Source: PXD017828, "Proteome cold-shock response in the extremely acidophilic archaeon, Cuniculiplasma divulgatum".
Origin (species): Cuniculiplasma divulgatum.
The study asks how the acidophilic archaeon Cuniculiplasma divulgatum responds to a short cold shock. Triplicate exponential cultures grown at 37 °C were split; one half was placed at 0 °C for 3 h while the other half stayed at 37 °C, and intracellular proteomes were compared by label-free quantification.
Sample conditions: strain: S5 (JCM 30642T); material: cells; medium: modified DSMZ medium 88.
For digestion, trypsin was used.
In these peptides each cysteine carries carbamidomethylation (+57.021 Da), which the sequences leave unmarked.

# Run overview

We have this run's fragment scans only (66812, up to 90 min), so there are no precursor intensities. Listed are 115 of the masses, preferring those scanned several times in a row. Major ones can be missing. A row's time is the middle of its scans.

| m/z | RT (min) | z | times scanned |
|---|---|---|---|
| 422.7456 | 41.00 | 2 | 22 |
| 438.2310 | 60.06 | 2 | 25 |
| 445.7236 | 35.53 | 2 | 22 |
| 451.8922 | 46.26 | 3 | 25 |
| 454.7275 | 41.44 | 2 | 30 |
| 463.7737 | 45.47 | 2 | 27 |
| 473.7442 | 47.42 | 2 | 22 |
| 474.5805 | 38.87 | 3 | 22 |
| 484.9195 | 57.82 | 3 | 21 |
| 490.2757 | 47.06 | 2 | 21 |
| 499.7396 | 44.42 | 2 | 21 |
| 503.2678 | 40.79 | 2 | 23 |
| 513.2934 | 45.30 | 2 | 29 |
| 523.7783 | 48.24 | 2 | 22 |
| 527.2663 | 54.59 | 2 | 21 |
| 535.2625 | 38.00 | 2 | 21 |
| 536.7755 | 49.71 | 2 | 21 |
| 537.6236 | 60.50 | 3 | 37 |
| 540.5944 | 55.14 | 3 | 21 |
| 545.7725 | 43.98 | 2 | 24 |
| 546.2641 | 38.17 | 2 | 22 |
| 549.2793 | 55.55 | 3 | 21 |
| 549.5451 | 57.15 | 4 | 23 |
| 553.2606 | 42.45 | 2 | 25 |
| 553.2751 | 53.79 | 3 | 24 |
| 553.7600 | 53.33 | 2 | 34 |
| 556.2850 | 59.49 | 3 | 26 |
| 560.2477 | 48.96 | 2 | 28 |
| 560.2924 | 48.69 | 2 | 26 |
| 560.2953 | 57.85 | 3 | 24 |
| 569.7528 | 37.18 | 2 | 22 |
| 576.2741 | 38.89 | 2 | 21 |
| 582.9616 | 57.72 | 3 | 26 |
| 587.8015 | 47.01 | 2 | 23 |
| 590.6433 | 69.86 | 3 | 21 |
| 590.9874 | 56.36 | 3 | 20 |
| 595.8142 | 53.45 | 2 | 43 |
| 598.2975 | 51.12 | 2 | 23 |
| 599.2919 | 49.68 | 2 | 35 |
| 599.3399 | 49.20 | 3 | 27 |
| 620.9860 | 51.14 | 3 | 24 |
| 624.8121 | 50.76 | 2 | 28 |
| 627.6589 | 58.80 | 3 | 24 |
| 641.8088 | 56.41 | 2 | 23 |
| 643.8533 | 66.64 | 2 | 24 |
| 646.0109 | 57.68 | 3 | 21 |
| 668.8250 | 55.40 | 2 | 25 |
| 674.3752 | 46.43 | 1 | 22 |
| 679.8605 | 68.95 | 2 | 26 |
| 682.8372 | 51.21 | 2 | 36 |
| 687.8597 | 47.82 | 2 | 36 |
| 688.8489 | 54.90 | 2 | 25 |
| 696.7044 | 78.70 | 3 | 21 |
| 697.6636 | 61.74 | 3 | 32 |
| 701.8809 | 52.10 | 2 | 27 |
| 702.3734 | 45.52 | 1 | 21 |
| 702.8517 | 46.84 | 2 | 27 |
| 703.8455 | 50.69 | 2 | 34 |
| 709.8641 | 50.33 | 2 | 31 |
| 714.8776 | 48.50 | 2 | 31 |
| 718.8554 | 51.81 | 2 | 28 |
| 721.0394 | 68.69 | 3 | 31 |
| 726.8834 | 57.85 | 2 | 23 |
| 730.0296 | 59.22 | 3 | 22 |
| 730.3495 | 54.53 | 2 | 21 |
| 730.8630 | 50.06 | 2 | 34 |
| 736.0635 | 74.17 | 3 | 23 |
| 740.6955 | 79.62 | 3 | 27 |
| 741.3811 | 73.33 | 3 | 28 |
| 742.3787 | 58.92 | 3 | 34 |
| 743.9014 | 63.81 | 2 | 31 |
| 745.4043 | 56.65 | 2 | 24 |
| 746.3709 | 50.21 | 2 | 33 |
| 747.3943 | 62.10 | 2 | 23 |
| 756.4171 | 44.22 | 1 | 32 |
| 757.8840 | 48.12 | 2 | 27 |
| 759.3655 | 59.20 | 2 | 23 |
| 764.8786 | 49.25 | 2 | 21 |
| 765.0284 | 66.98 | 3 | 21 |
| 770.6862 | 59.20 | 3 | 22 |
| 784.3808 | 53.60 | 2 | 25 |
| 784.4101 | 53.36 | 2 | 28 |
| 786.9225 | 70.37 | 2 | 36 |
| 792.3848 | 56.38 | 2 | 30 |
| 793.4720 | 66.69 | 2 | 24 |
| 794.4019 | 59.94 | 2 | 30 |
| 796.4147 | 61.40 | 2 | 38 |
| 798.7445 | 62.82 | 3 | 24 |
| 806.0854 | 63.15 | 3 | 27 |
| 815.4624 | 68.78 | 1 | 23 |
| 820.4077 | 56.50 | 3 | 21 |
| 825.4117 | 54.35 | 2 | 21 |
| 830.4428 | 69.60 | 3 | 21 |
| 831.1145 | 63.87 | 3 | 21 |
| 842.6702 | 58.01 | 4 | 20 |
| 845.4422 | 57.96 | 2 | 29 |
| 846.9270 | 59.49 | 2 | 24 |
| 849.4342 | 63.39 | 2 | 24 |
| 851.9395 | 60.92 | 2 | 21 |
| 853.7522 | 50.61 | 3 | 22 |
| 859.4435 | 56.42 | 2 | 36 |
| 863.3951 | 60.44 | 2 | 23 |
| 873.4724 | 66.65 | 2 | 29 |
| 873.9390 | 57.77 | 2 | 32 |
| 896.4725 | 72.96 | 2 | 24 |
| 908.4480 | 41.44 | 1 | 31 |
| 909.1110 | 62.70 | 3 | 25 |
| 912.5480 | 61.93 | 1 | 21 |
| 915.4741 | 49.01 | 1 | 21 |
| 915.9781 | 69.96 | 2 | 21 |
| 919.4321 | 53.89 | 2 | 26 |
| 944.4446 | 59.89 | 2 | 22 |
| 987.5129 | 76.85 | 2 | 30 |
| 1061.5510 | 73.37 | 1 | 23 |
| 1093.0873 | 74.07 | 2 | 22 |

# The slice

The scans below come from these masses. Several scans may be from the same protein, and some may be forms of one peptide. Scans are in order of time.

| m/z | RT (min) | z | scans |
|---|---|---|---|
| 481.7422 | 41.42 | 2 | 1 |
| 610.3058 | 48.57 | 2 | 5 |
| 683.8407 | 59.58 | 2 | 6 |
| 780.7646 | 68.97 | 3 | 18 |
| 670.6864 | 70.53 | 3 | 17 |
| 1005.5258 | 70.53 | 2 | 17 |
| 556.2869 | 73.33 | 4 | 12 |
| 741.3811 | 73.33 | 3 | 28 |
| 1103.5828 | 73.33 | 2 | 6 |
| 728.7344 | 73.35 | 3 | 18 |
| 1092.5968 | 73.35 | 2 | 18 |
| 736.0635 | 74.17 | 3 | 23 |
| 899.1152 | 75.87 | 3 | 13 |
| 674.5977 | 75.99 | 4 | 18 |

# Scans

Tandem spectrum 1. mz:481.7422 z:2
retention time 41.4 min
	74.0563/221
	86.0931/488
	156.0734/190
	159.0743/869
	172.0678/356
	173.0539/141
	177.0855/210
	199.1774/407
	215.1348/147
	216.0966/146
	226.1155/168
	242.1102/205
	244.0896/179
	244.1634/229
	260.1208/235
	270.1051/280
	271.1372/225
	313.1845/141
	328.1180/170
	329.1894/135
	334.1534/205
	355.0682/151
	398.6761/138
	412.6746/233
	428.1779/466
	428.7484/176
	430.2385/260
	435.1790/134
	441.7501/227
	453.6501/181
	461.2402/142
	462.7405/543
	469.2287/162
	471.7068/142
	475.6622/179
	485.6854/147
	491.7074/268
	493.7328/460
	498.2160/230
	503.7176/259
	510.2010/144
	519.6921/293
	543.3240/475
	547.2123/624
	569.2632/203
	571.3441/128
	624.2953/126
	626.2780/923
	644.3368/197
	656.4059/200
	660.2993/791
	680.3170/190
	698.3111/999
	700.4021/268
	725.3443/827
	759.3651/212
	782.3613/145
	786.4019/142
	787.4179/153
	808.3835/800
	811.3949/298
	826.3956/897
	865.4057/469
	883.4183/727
Possible peptides: unknown

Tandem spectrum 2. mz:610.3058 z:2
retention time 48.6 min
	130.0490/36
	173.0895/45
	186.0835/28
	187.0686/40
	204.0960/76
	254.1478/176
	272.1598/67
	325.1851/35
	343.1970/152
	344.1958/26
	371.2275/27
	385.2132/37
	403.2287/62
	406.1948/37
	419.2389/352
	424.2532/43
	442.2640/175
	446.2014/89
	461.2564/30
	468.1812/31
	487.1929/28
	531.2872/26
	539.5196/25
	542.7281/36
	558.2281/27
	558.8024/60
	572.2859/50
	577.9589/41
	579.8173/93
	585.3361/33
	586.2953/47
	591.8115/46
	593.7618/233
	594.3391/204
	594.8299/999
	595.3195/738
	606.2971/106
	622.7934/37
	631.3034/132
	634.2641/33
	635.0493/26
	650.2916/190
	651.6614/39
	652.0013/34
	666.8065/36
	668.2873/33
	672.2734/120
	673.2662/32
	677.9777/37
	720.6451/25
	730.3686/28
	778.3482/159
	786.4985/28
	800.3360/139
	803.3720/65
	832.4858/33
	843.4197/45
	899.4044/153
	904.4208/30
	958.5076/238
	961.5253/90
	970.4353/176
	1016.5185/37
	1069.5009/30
Possible peptides:
1. ATVAVQGFGNAGQ, probability 99%
Marked peaks:
204.0960,y2
446.2014,y5
650.2916,y7
778.3482,y8
173.0895,b2
272.1598,b3
343.1970,b4
442.2640,b5
1016.5185,b11
130.0490,y1-NH3
187.0686,y2-NH3
254.1478,b3-H2O
325.1851,b4-H2O
424.2532,b5-H2O
371.2275,internal TVAV

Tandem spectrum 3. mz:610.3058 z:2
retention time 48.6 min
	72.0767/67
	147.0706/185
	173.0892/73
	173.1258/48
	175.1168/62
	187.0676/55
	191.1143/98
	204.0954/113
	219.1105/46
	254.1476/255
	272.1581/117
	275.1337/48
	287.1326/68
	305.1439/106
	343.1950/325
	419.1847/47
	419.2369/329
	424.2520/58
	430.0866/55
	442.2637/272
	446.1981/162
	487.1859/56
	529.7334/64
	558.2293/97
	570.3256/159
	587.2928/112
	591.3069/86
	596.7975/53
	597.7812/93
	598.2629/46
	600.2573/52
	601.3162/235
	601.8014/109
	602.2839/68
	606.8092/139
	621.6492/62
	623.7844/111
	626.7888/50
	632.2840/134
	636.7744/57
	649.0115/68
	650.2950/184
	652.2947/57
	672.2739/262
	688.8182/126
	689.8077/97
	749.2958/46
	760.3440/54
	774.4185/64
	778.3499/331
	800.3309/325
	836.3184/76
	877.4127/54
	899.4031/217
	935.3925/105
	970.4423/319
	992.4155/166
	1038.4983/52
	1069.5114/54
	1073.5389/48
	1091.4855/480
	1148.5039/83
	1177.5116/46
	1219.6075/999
The same precursor as scan 2 and at about the same time. The peaks in common include that scan's b2, b3, b4, b5, y2, y5, y7 and y8.
Possible peptides:
1. ATVAVQGFGNAGQ, probability 99%
Marked peaks:
204.0954,y2
275.1337,y3
446.1981,y5
650.2950,y7
778.3499,y8
877.4127,y9
173.0892,b2
272.1581,b3
343.1950,b4
442.2637,b5
570.3256,b6
774.4185,b8
1073.5389,b12
254.1476,b3-H2O
424.2520,b5-H2O
601.8014,p-NH3^2+
1219.6075,p

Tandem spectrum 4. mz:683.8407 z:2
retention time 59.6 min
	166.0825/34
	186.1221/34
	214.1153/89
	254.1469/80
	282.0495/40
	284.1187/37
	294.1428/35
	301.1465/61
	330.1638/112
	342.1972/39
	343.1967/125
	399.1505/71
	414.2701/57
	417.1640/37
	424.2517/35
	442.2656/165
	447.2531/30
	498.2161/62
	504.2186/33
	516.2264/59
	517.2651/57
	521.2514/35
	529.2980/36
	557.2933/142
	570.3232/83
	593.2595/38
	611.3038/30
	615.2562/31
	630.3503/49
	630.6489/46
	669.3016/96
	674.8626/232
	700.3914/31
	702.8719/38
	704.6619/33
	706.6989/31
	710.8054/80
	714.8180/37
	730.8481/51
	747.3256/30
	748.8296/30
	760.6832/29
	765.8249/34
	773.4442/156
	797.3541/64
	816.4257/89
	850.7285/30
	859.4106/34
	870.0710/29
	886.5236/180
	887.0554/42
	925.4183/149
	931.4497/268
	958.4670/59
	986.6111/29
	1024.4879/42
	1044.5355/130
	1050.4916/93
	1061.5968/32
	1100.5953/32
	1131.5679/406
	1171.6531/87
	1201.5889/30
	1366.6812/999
Against scan 2, this peptide measures about 147.07 Da heavier. Recurring here: scan 2's b4 and b5. Moved by the same mass: that scan's y5 to 593.2595 (y6 here), y7 to 797.3541 (y8 here), y8 to 925.4183 (y9 here).
Possible peptides:
1. ATVAVQGFGNAGQF, probability 90%
Marked peaks:
294.1428,y2
593.2595,y6
797.3541,y8
925.4183,y9
1024.4879,y10
343.1967,b4
442.2656,b5
570.3232,b6
1201.5889,b13
254.1469,b3-H2O
424.2517,b5-H2O
414.2701,a5

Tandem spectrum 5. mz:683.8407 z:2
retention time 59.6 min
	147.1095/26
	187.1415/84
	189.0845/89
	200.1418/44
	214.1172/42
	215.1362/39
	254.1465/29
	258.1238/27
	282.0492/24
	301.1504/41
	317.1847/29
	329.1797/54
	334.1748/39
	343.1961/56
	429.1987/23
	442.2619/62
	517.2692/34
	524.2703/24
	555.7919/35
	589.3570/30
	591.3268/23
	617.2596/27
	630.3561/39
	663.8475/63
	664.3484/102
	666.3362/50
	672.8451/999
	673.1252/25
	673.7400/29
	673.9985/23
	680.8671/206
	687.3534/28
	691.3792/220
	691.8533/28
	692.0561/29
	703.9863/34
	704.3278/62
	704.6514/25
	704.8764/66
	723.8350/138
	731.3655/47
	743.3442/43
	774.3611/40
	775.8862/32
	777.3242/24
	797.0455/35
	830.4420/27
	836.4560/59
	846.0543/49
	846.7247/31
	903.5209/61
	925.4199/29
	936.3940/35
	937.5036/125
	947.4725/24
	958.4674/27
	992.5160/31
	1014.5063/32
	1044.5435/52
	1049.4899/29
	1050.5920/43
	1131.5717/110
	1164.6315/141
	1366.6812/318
Possible peptides:
1. ATVAVQGFGNAGQF, probability 50%
2. another sequence or form, probability 50%
Marked peaks:
925.4199,y9
343.1961,b4
442.2619,b5
254.1465,b3-H2O
1366.6812,p

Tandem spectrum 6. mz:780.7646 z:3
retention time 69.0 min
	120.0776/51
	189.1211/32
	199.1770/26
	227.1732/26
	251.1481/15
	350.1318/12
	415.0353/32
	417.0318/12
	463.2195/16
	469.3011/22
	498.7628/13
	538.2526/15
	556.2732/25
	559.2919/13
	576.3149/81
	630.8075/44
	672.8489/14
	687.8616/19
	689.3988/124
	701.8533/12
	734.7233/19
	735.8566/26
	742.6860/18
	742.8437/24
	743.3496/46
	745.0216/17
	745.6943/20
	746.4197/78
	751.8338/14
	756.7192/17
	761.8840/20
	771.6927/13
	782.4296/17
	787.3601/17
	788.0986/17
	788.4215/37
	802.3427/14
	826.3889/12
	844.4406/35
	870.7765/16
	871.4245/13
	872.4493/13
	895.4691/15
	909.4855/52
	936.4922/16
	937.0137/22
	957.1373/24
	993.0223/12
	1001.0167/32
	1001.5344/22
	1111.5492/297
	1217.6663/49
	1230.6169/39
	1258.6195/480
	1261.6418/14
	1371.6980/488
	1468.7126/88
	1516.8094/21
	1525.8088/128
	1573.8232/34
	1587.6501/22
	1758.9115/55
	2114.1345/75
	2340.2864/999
Possible peptides:
1. IILELANGPTTPEADEILFKR, probability 90%
Marked peaks:
1217.6663,y10
1516.8094,y13
1573.8232,y14
844.4406,y15^2+
1758.9115,y16
936.4922,y17^2+
1001.0167,y18^2+
2114.1345,y19
227.1732,b2
469.3011,b4
701.8533,y12-NH3^2+
871.4245,y16-NH3^2+
199.1770,a2
2340.2864,p

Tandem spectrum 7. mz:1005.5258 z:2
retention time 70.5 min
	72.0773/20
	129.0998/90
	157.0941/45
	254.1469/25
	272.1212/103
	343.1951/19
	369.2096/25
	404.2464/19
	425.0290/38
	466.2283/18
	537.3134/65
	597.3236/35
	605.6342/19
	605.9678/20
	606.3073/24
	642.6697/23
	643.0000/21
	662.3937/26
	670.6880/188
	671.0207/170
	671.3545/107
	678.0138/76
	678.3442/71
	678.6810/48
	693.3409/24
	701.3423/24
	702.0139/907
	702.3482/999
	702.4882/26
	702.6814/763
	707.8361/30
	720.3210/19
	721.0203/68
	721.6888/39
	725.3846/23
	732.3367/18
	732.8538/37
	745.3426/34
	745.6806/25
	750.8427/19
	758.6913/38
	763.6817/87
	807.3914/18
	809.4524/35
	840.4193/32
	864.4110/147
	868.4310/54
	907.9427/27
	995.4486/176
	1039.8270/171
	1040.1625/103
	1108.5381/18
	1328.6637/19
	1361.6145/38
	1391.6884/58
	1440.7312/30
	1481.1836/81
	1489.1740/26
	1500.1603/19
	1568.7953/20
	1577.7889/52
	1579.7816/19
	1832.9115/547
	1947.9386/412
Against scan 4, the neutral mass is about 643.37 Da heavier. Shared peaks include that scan's b4. Shifted by that mass: scan 4's y8 to 1440.7312 (y14 here), y9 to 1568.7953 (y15 here).
Possible peptides:
1. ATVAVQGFGNAGQFAMTLVK, probability 90%
Marked peaks:
662.3937,y6
809.4524,y7
1440.7312,y14
1568.7953,y15
343.1951,b4
254.1469,b3-H2O

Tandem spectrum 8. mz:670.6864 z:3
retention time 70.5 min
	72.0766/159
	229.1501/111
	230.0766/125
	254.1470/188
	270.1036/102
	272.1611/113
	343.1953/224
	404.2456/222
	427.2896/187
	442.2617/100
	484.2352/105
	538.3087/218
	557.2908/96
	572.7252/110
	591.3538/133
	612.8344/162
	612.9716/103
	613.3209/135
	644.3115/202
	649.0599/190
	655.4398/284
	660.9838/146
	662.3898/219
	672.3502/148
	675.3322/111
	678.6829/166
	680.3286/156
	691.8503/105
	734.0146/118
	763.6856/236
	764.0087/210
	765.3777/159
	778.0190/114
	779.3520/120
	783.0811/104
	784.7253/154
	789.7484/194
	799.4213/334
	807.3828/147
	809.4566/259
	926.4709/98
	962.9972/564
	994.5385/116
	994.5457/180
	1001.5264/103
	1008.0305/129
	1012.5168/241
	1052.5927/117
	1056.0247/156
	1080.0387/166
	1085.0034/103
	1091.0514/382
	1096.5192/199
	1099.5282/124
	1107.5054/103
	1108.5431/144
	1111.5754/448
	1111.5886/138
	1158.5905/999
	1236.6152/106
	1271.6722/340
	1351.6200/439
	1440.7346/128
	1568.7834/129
The same neutral mass as scan 7, in a different charge state and at about the same time. Shared peaks include that scan's b4, y6, y7, y14 and y15.
Possible peptides:
1. ATVAVQGFGNAGQFAMTLVK, probability 90%
Marked peaks:
591.3538,y5
662.3898,y6
809.4566,y7
994.5385,y9
1440.7346,y14
1568.7834,y15
613.3209,y18^3+
272.1611,b3
343.1953,b4
442.2617,b5
229.1501,y2-NH3
254.1470,b3-H2O

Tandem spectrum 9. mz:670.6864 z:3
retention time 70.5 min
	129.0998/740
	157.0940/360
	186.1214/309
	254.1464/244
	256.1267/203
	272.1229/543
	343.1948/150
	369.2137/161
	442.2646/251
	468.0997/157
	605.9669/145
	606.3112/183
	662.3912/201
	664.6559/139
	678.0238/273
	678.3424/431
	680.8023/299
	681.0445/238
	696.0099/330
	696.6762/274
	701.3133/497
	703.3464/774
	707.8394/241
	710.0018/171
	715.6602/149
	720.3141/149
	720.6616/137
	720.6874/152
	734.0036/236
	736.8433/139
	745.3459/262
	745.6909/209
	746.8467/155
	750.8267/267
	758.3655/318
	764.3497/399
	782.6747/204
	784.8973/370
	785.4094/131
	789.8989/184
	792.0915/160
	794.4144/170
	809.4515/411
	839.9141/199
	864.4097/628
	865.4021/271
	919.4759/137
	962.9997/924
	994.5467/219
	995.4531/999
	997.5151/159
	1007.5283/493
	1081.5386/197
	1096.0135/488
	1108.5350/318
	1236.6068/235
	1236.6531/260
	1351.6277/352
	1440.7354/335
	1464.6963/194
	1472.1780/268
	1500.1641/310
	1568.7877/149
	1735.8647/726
Same precursor as scan 8 and at about the same time. The peaks in common include that scan's b4, b5, y6, y7, y9, y14 and y15.
Possible peptides:
1. ATVAVQGFGNAGQFAMTLVK, probability 90%
Marked peaks:
662.3912,y6
809.4515,y7
994.5467,y9
1236.6531,y12
1440.7354,y14
1568.7877,y15
784.8973,y15^2+
919.4759,y18^2+
343.1948,b4
442.2646,b5
254.1464,b3-H2O

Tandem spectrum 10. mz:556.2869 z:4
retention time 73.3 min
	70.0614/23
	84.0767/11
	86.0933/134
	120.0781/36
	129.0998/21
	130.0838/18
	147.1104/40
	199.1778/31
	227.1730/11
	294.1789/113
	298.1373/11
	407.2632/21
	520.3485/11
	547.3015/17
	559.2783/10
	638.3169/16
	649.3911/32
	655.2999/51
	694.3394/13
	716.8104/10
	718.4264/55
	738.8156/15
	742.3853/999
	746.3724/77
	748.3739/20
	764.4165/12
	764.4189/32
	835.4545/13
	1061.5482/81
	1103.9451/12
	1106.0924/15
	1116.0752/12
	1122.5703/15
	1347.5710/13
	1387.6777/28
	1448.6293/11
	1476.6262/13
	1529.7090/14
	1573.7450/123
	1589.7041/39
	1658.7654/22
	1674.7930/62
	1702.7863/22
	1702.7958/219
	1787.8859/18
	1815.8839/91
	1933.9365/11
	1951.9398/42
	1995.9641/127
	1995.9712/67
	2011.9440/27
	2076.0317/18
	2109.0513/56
Possible peptides:
1. IILELANGPTTPEADEILFK and a calcium ion in place of two protons (+37.947 Da), position not fixed by the fragments, probability 40%
2. another sequence or form, probability 60%
Marked peaks:
147.1104,y1
294.1789,y2
407.2632,y3
520.3485,y4
649.3911,y5
764.4189,y6
835.4545,y7
1995.9641,y18
2109.0513,y19
227.1730,b2
1387.6777,b13
1573.7450,b15
1702.7863,b16
1815.8839,b17
2076.0317,b19
130.0838,y1-NH3
199.1778,a2
1674.7930,a16
120.0781,imm(F)

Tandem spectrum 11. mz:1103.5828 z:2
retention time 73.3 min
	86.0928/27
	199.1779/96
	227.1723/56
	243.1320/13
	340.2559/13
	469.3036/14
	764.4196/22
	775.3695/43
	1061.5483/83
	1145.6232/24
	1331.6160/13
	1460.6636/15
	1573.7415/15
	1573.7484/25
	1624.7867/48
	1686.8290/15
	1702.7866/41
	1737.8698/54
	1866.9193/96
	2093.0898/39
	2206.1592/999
Possible peptides: not identified

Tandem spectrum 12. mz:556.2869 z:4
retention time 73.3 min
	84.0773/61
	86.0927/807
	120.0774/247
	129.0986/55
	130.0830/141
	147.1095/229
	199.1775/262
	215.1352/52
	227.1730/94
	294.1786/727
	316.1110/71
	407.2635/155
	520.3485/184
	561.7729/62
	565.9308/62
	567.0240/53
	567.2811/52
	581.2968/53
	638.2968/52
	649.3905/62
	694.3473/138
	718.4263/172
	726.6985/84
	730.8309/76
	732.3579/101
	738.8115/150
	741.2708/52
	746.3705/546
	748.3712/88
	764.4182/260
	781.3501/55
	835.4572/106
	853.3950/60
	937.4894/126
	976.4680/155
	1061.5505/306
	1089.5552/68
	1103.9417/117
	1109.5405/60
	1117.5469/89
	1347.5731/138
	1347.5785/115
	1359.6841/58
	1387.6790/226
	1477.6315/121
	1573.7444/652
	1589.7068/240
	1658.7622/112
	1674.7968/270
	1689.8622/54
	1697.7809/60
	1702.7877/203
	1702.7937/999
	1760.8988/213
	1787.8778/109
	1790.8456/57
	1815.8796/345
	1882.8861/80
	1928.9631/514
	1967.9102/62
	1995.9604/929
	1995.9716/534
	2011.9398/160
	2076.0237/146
Possible peptides:
1. IILELANGPTTPEADEILFK, carrying a calcium ion in place of two protons (+37.947 Da) at an undetermined site, probability 90%
Marked peaks:
294.1786,y2
407.2635,y3
520.3485,y4
649.3905,y5
764.4182,y6
835.4572,y7
1061.5505,y9
1882.8861,y17
1995.9604,y18
227.1730,b2
1387.6790,b13
1573.7444,b15
1702.7877,b16
1815.8796,b17
1928.9631,b18
2076.0237,b19
199.1775,a2
1359.6841,a13
1674.7968,a16
1787.8778,a17

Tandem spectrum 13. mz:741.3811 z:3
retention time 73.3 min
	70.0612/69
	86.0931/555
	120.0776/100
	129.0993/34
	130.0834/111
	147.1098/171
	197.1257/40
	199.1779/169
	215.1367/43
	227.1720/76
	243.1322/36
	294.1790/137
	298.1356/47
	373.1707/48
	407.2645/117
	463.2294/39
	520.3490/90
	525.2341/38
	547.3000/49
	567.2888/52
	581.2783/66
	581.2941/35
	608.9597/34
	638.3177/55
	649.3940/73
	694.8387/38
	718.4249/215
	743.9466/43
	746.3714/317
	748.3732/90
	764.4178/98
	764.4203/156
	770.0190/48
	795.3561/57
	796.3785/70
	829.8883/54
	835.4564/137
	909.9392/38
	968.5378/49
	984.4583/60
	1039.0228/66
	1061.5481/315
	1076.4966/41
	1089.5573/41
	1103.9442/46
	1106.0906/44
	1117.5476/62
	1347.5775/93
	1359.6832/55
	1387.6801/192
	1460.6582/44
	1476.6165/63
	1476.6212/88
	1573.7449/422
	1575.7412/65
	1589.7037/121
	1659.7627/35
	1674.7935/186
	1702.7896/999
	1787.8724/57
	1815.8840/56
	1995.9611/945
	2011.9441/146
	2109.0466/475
Possible peptides:
1. IILELANGPTTPEADEILFK, carrying a calcium ion in place of two protons (+37.947 Da) at an undetermined site, probability 40%
2. another sequence or form, probability 60%
Marked peaks:
294.1790,y2
407.2645,y3
520.3490,y4
649.3940,y5
764.4178,y6
835.4564,y7
1995.9611,y18
2109.0466,y19
227.1720,b2
1387.6801,b13
1573.7449,b15
1702.7896,b16
1815.8840,b17
199.1779,a2
1359.6832,a13
1674.7935,a16
1787.8724,a17
243.1322,internal LE

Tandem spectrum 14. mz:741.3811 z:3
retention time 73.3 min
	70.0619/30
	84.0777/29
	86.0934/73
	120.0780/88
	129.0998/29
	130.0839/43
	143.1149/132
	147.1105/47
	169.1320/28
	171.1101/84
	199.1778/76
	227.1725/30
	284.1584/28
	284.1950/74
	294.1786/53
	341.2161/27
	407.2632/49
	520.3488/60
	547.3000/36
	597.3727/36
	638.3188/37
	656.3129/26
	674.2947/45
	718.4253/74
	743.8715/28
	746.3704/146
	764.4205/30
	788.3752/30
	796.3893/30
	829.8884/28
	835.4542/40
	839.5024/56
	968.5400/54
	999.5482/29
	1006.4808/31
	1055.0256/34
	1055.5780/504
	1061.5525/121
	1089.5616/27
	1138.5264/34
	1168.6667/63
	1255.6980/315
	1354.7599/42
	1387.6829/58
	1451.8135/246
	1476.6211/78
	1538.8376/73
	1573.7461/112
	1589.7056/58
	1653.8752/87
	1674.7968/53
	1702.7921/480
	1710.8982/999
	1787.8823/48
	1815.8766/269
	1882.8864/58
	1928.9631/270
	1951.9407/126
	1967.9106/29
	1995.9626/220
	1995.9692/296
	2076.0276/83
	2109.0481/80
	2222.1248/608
The same neutral mass as scan 12, at another charge and at about the same time. Shared peaks include that scan's y2, y3, y4, y6, y7, y9, y17 and y18.
Possible peptides:
1. IILELANGPTTPEADEILFK, carrying a calcium ion in place of two protons (+37.947 Da) at an undetermined site, probability 90%
Marked peaks:
147.1105,y1
294.1786,y2
407.2632,y3
520.3488,y4
764.4205,y6
835.4542,y7
1061.5525,y9
1882.8864,y17
1995.9626,y18
2109.0481,y19
1055.0256,y19^2+
227.1725,b2
1387.6829,b13
1573.7461,b15
1702.7921,b16
1815.8766,b17
1928.9631,b18
2076.0276,b19
130.0839,y1-NH3
199.1778,a2
1674.7968,a16
1787.8823,a17
2222.1248,p
120.0780,imm(F)

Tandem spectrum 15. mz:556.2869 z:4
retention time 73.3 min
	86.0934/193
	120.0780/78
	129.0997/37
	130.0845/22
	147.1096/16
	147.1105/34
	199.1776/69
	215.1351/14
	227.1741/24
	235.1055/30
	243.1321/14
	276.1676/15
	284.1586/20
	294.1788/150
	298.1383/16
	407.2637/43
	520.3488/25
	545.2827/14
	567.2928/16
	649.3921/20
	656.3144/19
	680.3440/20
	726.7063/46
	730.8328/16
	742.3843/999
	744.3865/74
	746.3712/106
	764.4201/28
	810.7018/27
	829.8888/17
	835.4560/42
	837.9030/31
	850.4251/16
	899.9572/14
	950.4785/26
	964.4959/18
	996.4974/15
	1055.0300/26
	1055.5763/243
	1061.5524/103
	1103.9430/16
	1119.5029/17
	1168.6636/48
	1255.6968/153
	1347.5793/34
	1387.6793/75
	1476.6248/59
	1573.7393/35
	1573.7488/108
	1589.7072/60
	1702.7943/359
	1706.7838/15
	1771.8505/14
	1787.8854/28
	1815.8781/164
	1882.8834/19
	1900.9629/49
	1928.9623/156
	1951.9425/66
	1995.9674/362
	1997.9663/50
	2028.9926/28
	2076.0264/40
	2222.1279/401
Possible peptides: none found

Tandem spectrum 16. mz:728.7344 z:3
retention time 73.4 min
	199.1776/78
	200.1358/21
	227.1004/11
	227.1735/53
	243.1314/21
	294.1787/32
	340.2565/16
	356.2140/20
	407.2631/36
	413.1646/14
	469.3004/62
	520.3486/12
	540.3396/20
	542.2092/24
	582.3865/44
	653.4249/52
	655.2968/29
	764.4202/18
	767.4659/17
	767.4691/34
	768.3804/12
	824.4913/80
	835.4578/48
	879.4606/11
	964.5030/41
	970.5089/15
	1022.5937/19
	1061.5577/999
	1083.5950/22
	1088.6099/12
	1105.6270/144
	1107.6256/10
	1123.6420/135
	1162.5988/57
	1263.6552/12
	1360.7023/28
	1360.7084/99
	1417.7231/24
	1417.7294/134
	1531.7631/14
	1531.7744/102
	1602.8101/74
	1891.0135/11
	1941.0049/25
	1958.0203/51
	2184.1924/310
Against scan 12, this peptide measures about 37.94 Da lighter. Shared peaks include that scan's b2, y2, y3, y4, y6, y7 and y9. Shifted by that mass: that scan's b18 to 1891.0135, y18 to 1958.0203.
Possible peptides:
1. IILELANGPTTPEADEILFK, probability 99%
Marked peaks:
294.1787,y2
407.2631,y3
520.3486,y4
764.4202,y6
835.4578,y7
964.5030,y8
1061.5577,y9
1162.5988,y10
1263.6552,y11
1360.7023,y12
1417.7231,y13
1531.7631,y14
1602.8101,y15
1958.0203,y18
227.1735,b2
340.2565,b3
469.3004,b4
582.3865,b5
653.4249,b6
767.4659,b7
824.4913,b8
1022.5937,b10
1123.6420,b11
1891.0135,b18
1941.0049,y18-NH3
970.5089,y18-H2O^2+
1105.6270,b11-H2O
199.1776,a2
2184.1924,p
413.1646,internal PEAD
542.2092,internal PEADE
655.2968,internal PEADEI

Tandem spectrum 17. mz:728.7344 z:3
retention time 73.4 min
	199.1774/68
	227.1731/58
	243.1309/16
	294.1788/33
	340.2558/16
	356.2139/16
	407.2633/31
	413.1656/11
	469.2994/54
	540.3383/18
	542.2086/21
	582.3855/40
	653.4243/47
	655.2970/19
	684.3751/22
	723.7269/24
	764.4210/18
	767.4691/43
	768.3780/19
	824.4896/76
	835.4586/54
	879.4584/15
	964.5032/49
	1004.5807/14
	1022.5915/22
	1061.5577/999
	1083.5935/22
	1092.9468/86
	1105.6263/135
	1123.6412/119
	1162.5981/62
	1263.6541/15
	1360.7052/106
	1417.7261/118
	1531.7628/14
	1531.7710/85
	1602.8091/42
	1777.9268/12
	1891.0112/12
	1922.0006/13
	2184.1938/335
The same precursor as scan 16 and at about the same time. Shared peaks include that scan's y8, y9, y10, y11, y12, y13, y14 and y15.
Possible peptides:
1. IILELANGPTTPEADEILFK, probability 99%
Marked peaks:
294.1788,y2
407.2633,y3
764.4210,y6
835.4586,y7
964.5032,y8
1061.5577,y9
1162.5981,y10
1263.6541,y11
1360.7052,y12
1417.7261,y13
1531.7628,y14
1602.8091,y15
227.1731,b2
340.2558,b3
469.2994,b4
582.3855,b5
653.4243,b6
767.4691,b7
824.4896,b8
1022.5915,b10
1123.6412,b11
1777.9268,b17
1891.0112,b18
1004.5807,b10-H2O
1105.6263,b11-H2O
199.1774,a2
2184.1938,p
413.1656,internal PEAD
542.2086,internal PEADE
655.2970,internal PEADEI

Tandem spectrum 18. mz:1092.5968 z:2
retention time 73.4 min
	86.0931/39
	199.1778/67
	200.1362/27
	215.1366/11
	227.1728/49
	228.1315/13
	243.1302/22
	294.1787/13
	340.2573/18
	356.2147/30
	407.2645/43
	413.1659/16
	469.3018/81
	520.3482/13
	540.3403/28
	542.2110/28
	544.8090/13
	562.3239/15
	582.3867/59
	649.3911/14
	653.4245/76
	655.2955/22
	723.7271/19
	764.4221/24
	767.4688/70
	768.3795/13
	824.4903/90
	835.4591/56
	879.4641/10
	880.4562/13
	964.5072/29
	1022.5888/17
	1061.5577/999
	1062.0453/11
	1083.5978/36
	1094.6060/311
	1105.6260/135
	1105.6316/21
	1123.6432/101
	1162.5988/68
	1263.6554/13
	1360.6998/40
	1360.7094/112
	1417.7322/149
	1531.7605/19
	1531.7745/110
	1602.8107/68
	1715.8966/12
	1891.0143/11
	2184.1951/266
The same neutral mass as scan 16, in a different charge state and at about the same time. Recurring here: scan 16's y8, y9, y10, y11, y12, y13, y14 and y15.
Possible peptides:
1. IILELANGPTTPEADEILFK, probability 99%
Marked peaks:
294.1787,y2
407.2645,y3
520.3482,y4
649.3911,y5
764.4221,y6
835.4591,y7
964.5072,y8
1061.5577,y9
1162.5988,y10
1263.6554,y11
1360.6998,y12
1417.7322,y13
1531.7605,y14
1602.8107,y15
1715.8966,y16
227.1728,b2
340.2573,b3
469.3018,b4
582.3867,b5
653.4245,b6
767.4688,b7
824.4903,b8
1022.5888,b10
1123.6432,b11
1891.0143,b18
1105.6260,b11-H2O
199.1778,a2
1083.5978,p-H2O^2+
2184.1951,p
413.1659,internal PEAD
542.2110,internal PEADE
655.2955,internal PEADEI

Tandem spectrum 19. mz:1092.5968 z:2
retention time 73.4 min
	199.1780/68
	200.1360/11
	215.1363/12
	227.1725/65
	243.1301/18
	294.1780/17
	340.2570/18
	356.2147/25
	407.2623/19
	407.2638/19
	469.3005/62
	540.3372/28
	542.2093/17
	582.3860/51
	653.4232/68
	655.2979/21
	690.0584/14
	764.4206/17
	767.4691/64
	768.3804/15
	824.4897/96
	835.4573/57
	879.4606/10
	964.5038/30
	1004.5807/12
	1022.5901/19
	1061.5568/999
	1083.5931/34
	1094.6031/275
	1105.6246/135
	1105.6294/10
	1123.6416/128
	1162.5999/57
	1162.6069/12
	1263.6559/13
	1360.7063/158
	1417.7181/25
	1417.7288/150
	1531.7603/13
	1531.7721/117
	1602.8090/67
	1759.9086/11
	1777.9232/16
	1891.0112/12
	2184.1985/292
Same precursor as scan 18 and at about the same time. Recurring here: scan 18's y8, y9, y10, y11, y12, y13, y14 and y15.
Possible peptides:
1. IILELANGPTTPEADEILFK, probability 99%
Marked peaks:
294.1780,y2
407.2638,y3
764.4206,y6
835.4573,y7
964.5038,y8
1061.5568,y9
1162.5999,y10
1263.6559,y11
1360.7063,y12
1417.7181,y13
1531.7603,y14
1602.8090,y15
227.1725,b2
340.2570,b3
469.3005,b4
582.3860,b5
653.4232,b6
767.4691,b7
824.4897,b8
1022.5901,b10
1123.6416,b11
1777.9232,b17
1891.0112,b18
1004.5807,b10-H2O
1105.6246,b11-H2O
1759.9086,b17-H2O
199.1780,a2
1083.5931,p-H2O^2+
542.2093,internal PEADE
655.2979,internal PEADEI

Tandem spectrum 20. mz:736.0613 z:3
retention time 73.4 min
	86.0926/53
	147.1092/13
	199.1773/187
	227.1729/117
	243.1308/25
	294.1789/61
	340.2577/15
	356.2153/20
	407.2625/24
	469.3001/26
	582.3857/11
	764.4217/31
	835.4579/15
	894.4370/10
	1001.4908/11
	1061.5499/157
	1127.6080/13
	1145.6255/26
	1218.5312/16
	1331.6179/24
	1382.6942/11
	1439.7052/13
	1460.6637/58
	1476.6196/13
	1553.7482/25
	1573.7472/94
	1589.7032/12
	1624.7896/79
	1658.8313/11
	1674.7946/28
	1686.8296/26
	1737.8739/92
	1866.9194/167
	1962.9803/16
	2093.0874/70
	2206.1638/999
Possible peptides: unidentified

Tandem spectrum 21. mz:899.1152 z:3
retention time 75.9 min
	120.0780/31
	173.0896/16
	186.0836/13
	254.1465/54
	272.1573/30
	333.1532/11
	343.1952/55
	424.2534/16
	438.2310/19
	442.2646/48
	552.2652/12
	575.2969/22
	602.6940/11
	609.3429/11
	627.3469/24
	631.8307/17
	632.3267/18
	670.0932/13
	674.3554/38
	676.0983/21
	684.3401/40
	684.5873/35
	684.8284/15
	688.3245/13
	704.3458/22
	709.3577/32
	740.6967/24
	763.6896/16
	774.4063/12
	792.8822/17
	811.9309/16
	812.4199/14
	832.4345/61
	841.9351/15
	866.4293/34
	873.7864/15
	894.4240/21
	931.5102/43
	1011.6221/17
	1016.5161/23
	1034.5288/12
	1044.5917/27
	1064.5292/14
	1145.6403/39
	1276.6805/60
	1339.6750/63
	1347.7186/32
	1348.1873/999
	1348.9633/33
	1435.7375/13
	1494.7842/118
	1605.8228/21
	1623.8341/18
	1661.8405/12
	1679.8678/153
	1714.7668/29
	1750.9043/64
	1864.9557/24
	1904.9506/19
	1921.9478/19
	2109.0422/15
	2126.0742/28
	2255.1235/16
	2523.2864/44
Against scan 8, the neutral mass is about 685.29 Da heavier. Shared peaks include that scan's b3, b4 and b5.
Possible peptides:
1. ATVAVQGFGNAGQFAMTLVKEHFGSK, probability 90%
Marked peaks:
438.2310,y4
575.2969,y5
704.3458,y6
832.4345,y7
931.5102,y8
1044.5917,y9
1145.6403,y10
1276.6805,y11
1347.7186,y12
674.3554,y12^2+
1494.7842,y13
811.9309,y14^2+
1679.8678,y15
1750.9043,y16
1864.9557,y17
1921.9478,y18
2126.0742,y20
2523.2864,y24
173.0896,b2
272.1573,b3
343.1952,b4
442.2646,b5
627.3469,b7
774.4063,b8
1016.5161,b11
1605.8228,y14-NH3
1661.8405,y15-H2O
1904.9506,y18-NH3
2109.0422,y20-NH3
254.1465,b3-H2O
424.2534,b5-H2O
609.3429,b7-H2O
1348.1873,p^2+
120.0780,imm(F)

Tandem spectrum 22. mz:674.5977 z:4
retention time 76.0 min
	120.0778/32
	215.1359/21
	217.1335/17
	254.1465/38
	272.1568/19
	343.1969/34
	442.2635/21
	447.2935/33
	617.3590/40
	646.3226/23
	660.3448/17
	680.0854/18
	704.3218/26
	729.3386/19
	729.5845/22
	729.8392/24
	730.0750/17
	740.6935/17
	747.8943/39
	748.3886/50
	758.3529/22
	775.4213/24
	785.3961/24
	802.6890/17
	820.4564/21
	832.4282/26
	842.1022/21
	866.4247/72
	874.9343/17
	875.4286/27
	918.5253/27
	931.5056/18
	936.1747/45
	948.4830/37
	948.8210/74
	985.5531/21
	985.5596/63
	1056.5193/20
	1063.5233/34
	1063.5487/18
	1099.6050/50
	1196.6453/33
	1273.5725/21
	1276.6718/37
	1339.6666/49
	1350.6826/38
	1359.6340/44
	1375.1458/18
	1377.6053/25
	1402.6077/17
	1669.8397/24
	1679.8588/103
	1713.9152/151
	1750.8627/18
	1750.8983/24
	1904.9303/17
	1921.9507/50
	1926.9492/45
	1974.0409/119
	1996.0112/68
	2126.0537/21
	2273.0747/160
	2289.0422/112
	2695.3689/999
Same neutral mass as scan 21, in a different charge state and at about the same time. Shared peaks include that scan's b5, y7, y8, y11, y15, y16, y18 and y20.
Possible peptides:
1. ATVAVQGFGNAGQFAMTLVKEHFGSK, probability 90%
Marked peaks:
832.4282,y7
931.5056,y8
1276.6718,y11
747.8943,y13^2+
1679.8588,y15
1750.8983,y16
1921.9507,y18
2126.0537,y20
1063.5233,y20^2+
272.1568,b3
343.1969,b4
442.2635,b5
1904.9303,y18-NH3
254.1465,b3-H2O
1056.5193,b12-NH3
1974.0409,b20-H2O
2695.3689,p

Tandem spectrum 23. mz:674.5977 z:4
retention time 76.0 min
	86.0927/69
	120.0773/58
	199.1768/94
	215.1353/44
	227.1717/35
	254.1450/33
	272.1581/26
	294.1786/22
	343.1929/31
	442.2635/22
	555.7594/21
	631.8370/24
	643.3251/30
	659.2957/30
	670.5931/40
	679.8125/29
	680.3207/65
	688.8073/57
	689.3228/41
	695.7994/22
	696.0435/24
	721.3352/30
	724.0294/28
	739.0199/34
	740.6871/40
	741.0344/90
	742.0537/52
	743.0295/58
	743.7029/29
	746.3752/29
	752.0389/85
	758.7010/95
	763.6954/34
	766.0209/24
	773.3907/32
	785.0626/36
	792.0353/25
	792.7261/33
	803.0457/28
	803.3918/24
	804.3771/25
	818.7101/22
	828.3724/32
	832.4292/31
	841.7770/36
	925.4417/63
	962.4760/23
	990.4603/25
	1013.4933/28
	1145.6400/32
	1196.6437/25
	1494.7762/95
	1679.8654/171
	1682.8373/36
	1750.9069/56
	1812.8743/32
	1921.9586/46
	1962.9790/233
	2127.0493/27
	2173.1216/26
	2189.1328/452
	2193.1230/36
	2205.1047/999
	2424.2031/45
Same precursor as scan 22 and at about the same time. The peaks in common include scan 22's b3, b4, b5, y7, y15, y16 and y18.
Possible peptides:
1. ATVAVQGFGNAGQFAMTLVKEHFGSK, probability 90%
Marked peaks:
832.4292,y7
1145.6400,y10
1494.7762,y13
1679.8654,y15
1750.9069,y16
1921.9586,y18
752.0389,y21^3+
785.0626,y22^3+
2424.2031,y23
841.7770,y24^3+
272.1581,b3
343.1929,b4
442.2635,b5
254.1450,b3-H2O

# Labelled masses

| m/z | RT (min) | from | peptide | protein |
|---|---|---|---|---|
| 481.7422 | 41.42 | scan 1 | unknown | - |
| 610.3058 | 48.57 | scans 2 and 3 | ATVAVQGFGNAGQ | Glutamate dehydrogenase (A0A1N5V2F4) |
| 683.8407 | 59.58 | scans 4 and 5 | ATVAVQGFGNAGQF | Glutamate dehydrogenase (A0A1N5V2F4) |
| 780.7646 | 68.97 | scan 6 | IILELANGPTTPEADEILFKR | Glutamate dehydrogenase (A0A1N5V2F4) |
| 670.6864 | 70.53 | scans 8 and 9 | ATVAVQGFGNAGQFAMTLVK | Glutamate dehydrogenase (A0A1N5V2F4) |
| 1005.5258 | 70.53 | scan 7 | ATVAVQGFGNAGQFAMTLVK | Glutamate dehydrogenase (A0A1N5V2F4) |
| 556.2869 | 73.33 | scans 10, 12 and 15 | IILELANGPTTPEADEILFK, carrying a calcium ion in place of two protons (+37.947 Da) at an undetermined site | Glutamate dehydrogenase (A0A1N5V2F4) |
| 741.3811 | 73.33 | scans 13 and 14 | IILELANGPTTPEADEILFK and a calcium ion in place of two protons (+37.947 Da), position not fixed by the fragments | Glutamate dehydrogenase (A0A1N5V2F4) |
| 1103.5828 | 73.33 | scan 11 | unknown | - |
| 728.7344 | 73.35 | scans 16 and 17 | IILELANGPTTPEADEILFK | Glutamate dehydrogenase (A0A1N5V2F4) |
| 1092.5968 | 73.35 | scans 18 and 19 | IILELANGPTTPEADEILFK | Glutamate dehydrogenase (A0A1N5V2F4) |
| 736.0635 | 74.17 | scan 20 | unknown | - |
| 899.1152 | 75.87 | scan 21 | ATVAVQGFGNAGQFAMTLVKEHFGSK | Glutamate dehydrogenase (A0A1N5V2F4) |
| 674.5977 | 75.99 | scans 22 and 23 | ATVAVQGFGNAGQFAMTLVKEHFGSK | Glutamate dehydrogenase (A0A1N5V2F4) |

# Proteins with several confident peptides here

- Scans 2, 3, 4, 6, 7, 8, 9, 12, 14, 16, 17, 18, 19, 21, 22 and 23: 6 peptides of Glutamate dehydrogenase (CPM_1207, A0A1N5V2F4). These scans cover residues 212-237 and 312-332 of its 416 residues. Scans 5, 10 and 13 may belong here too.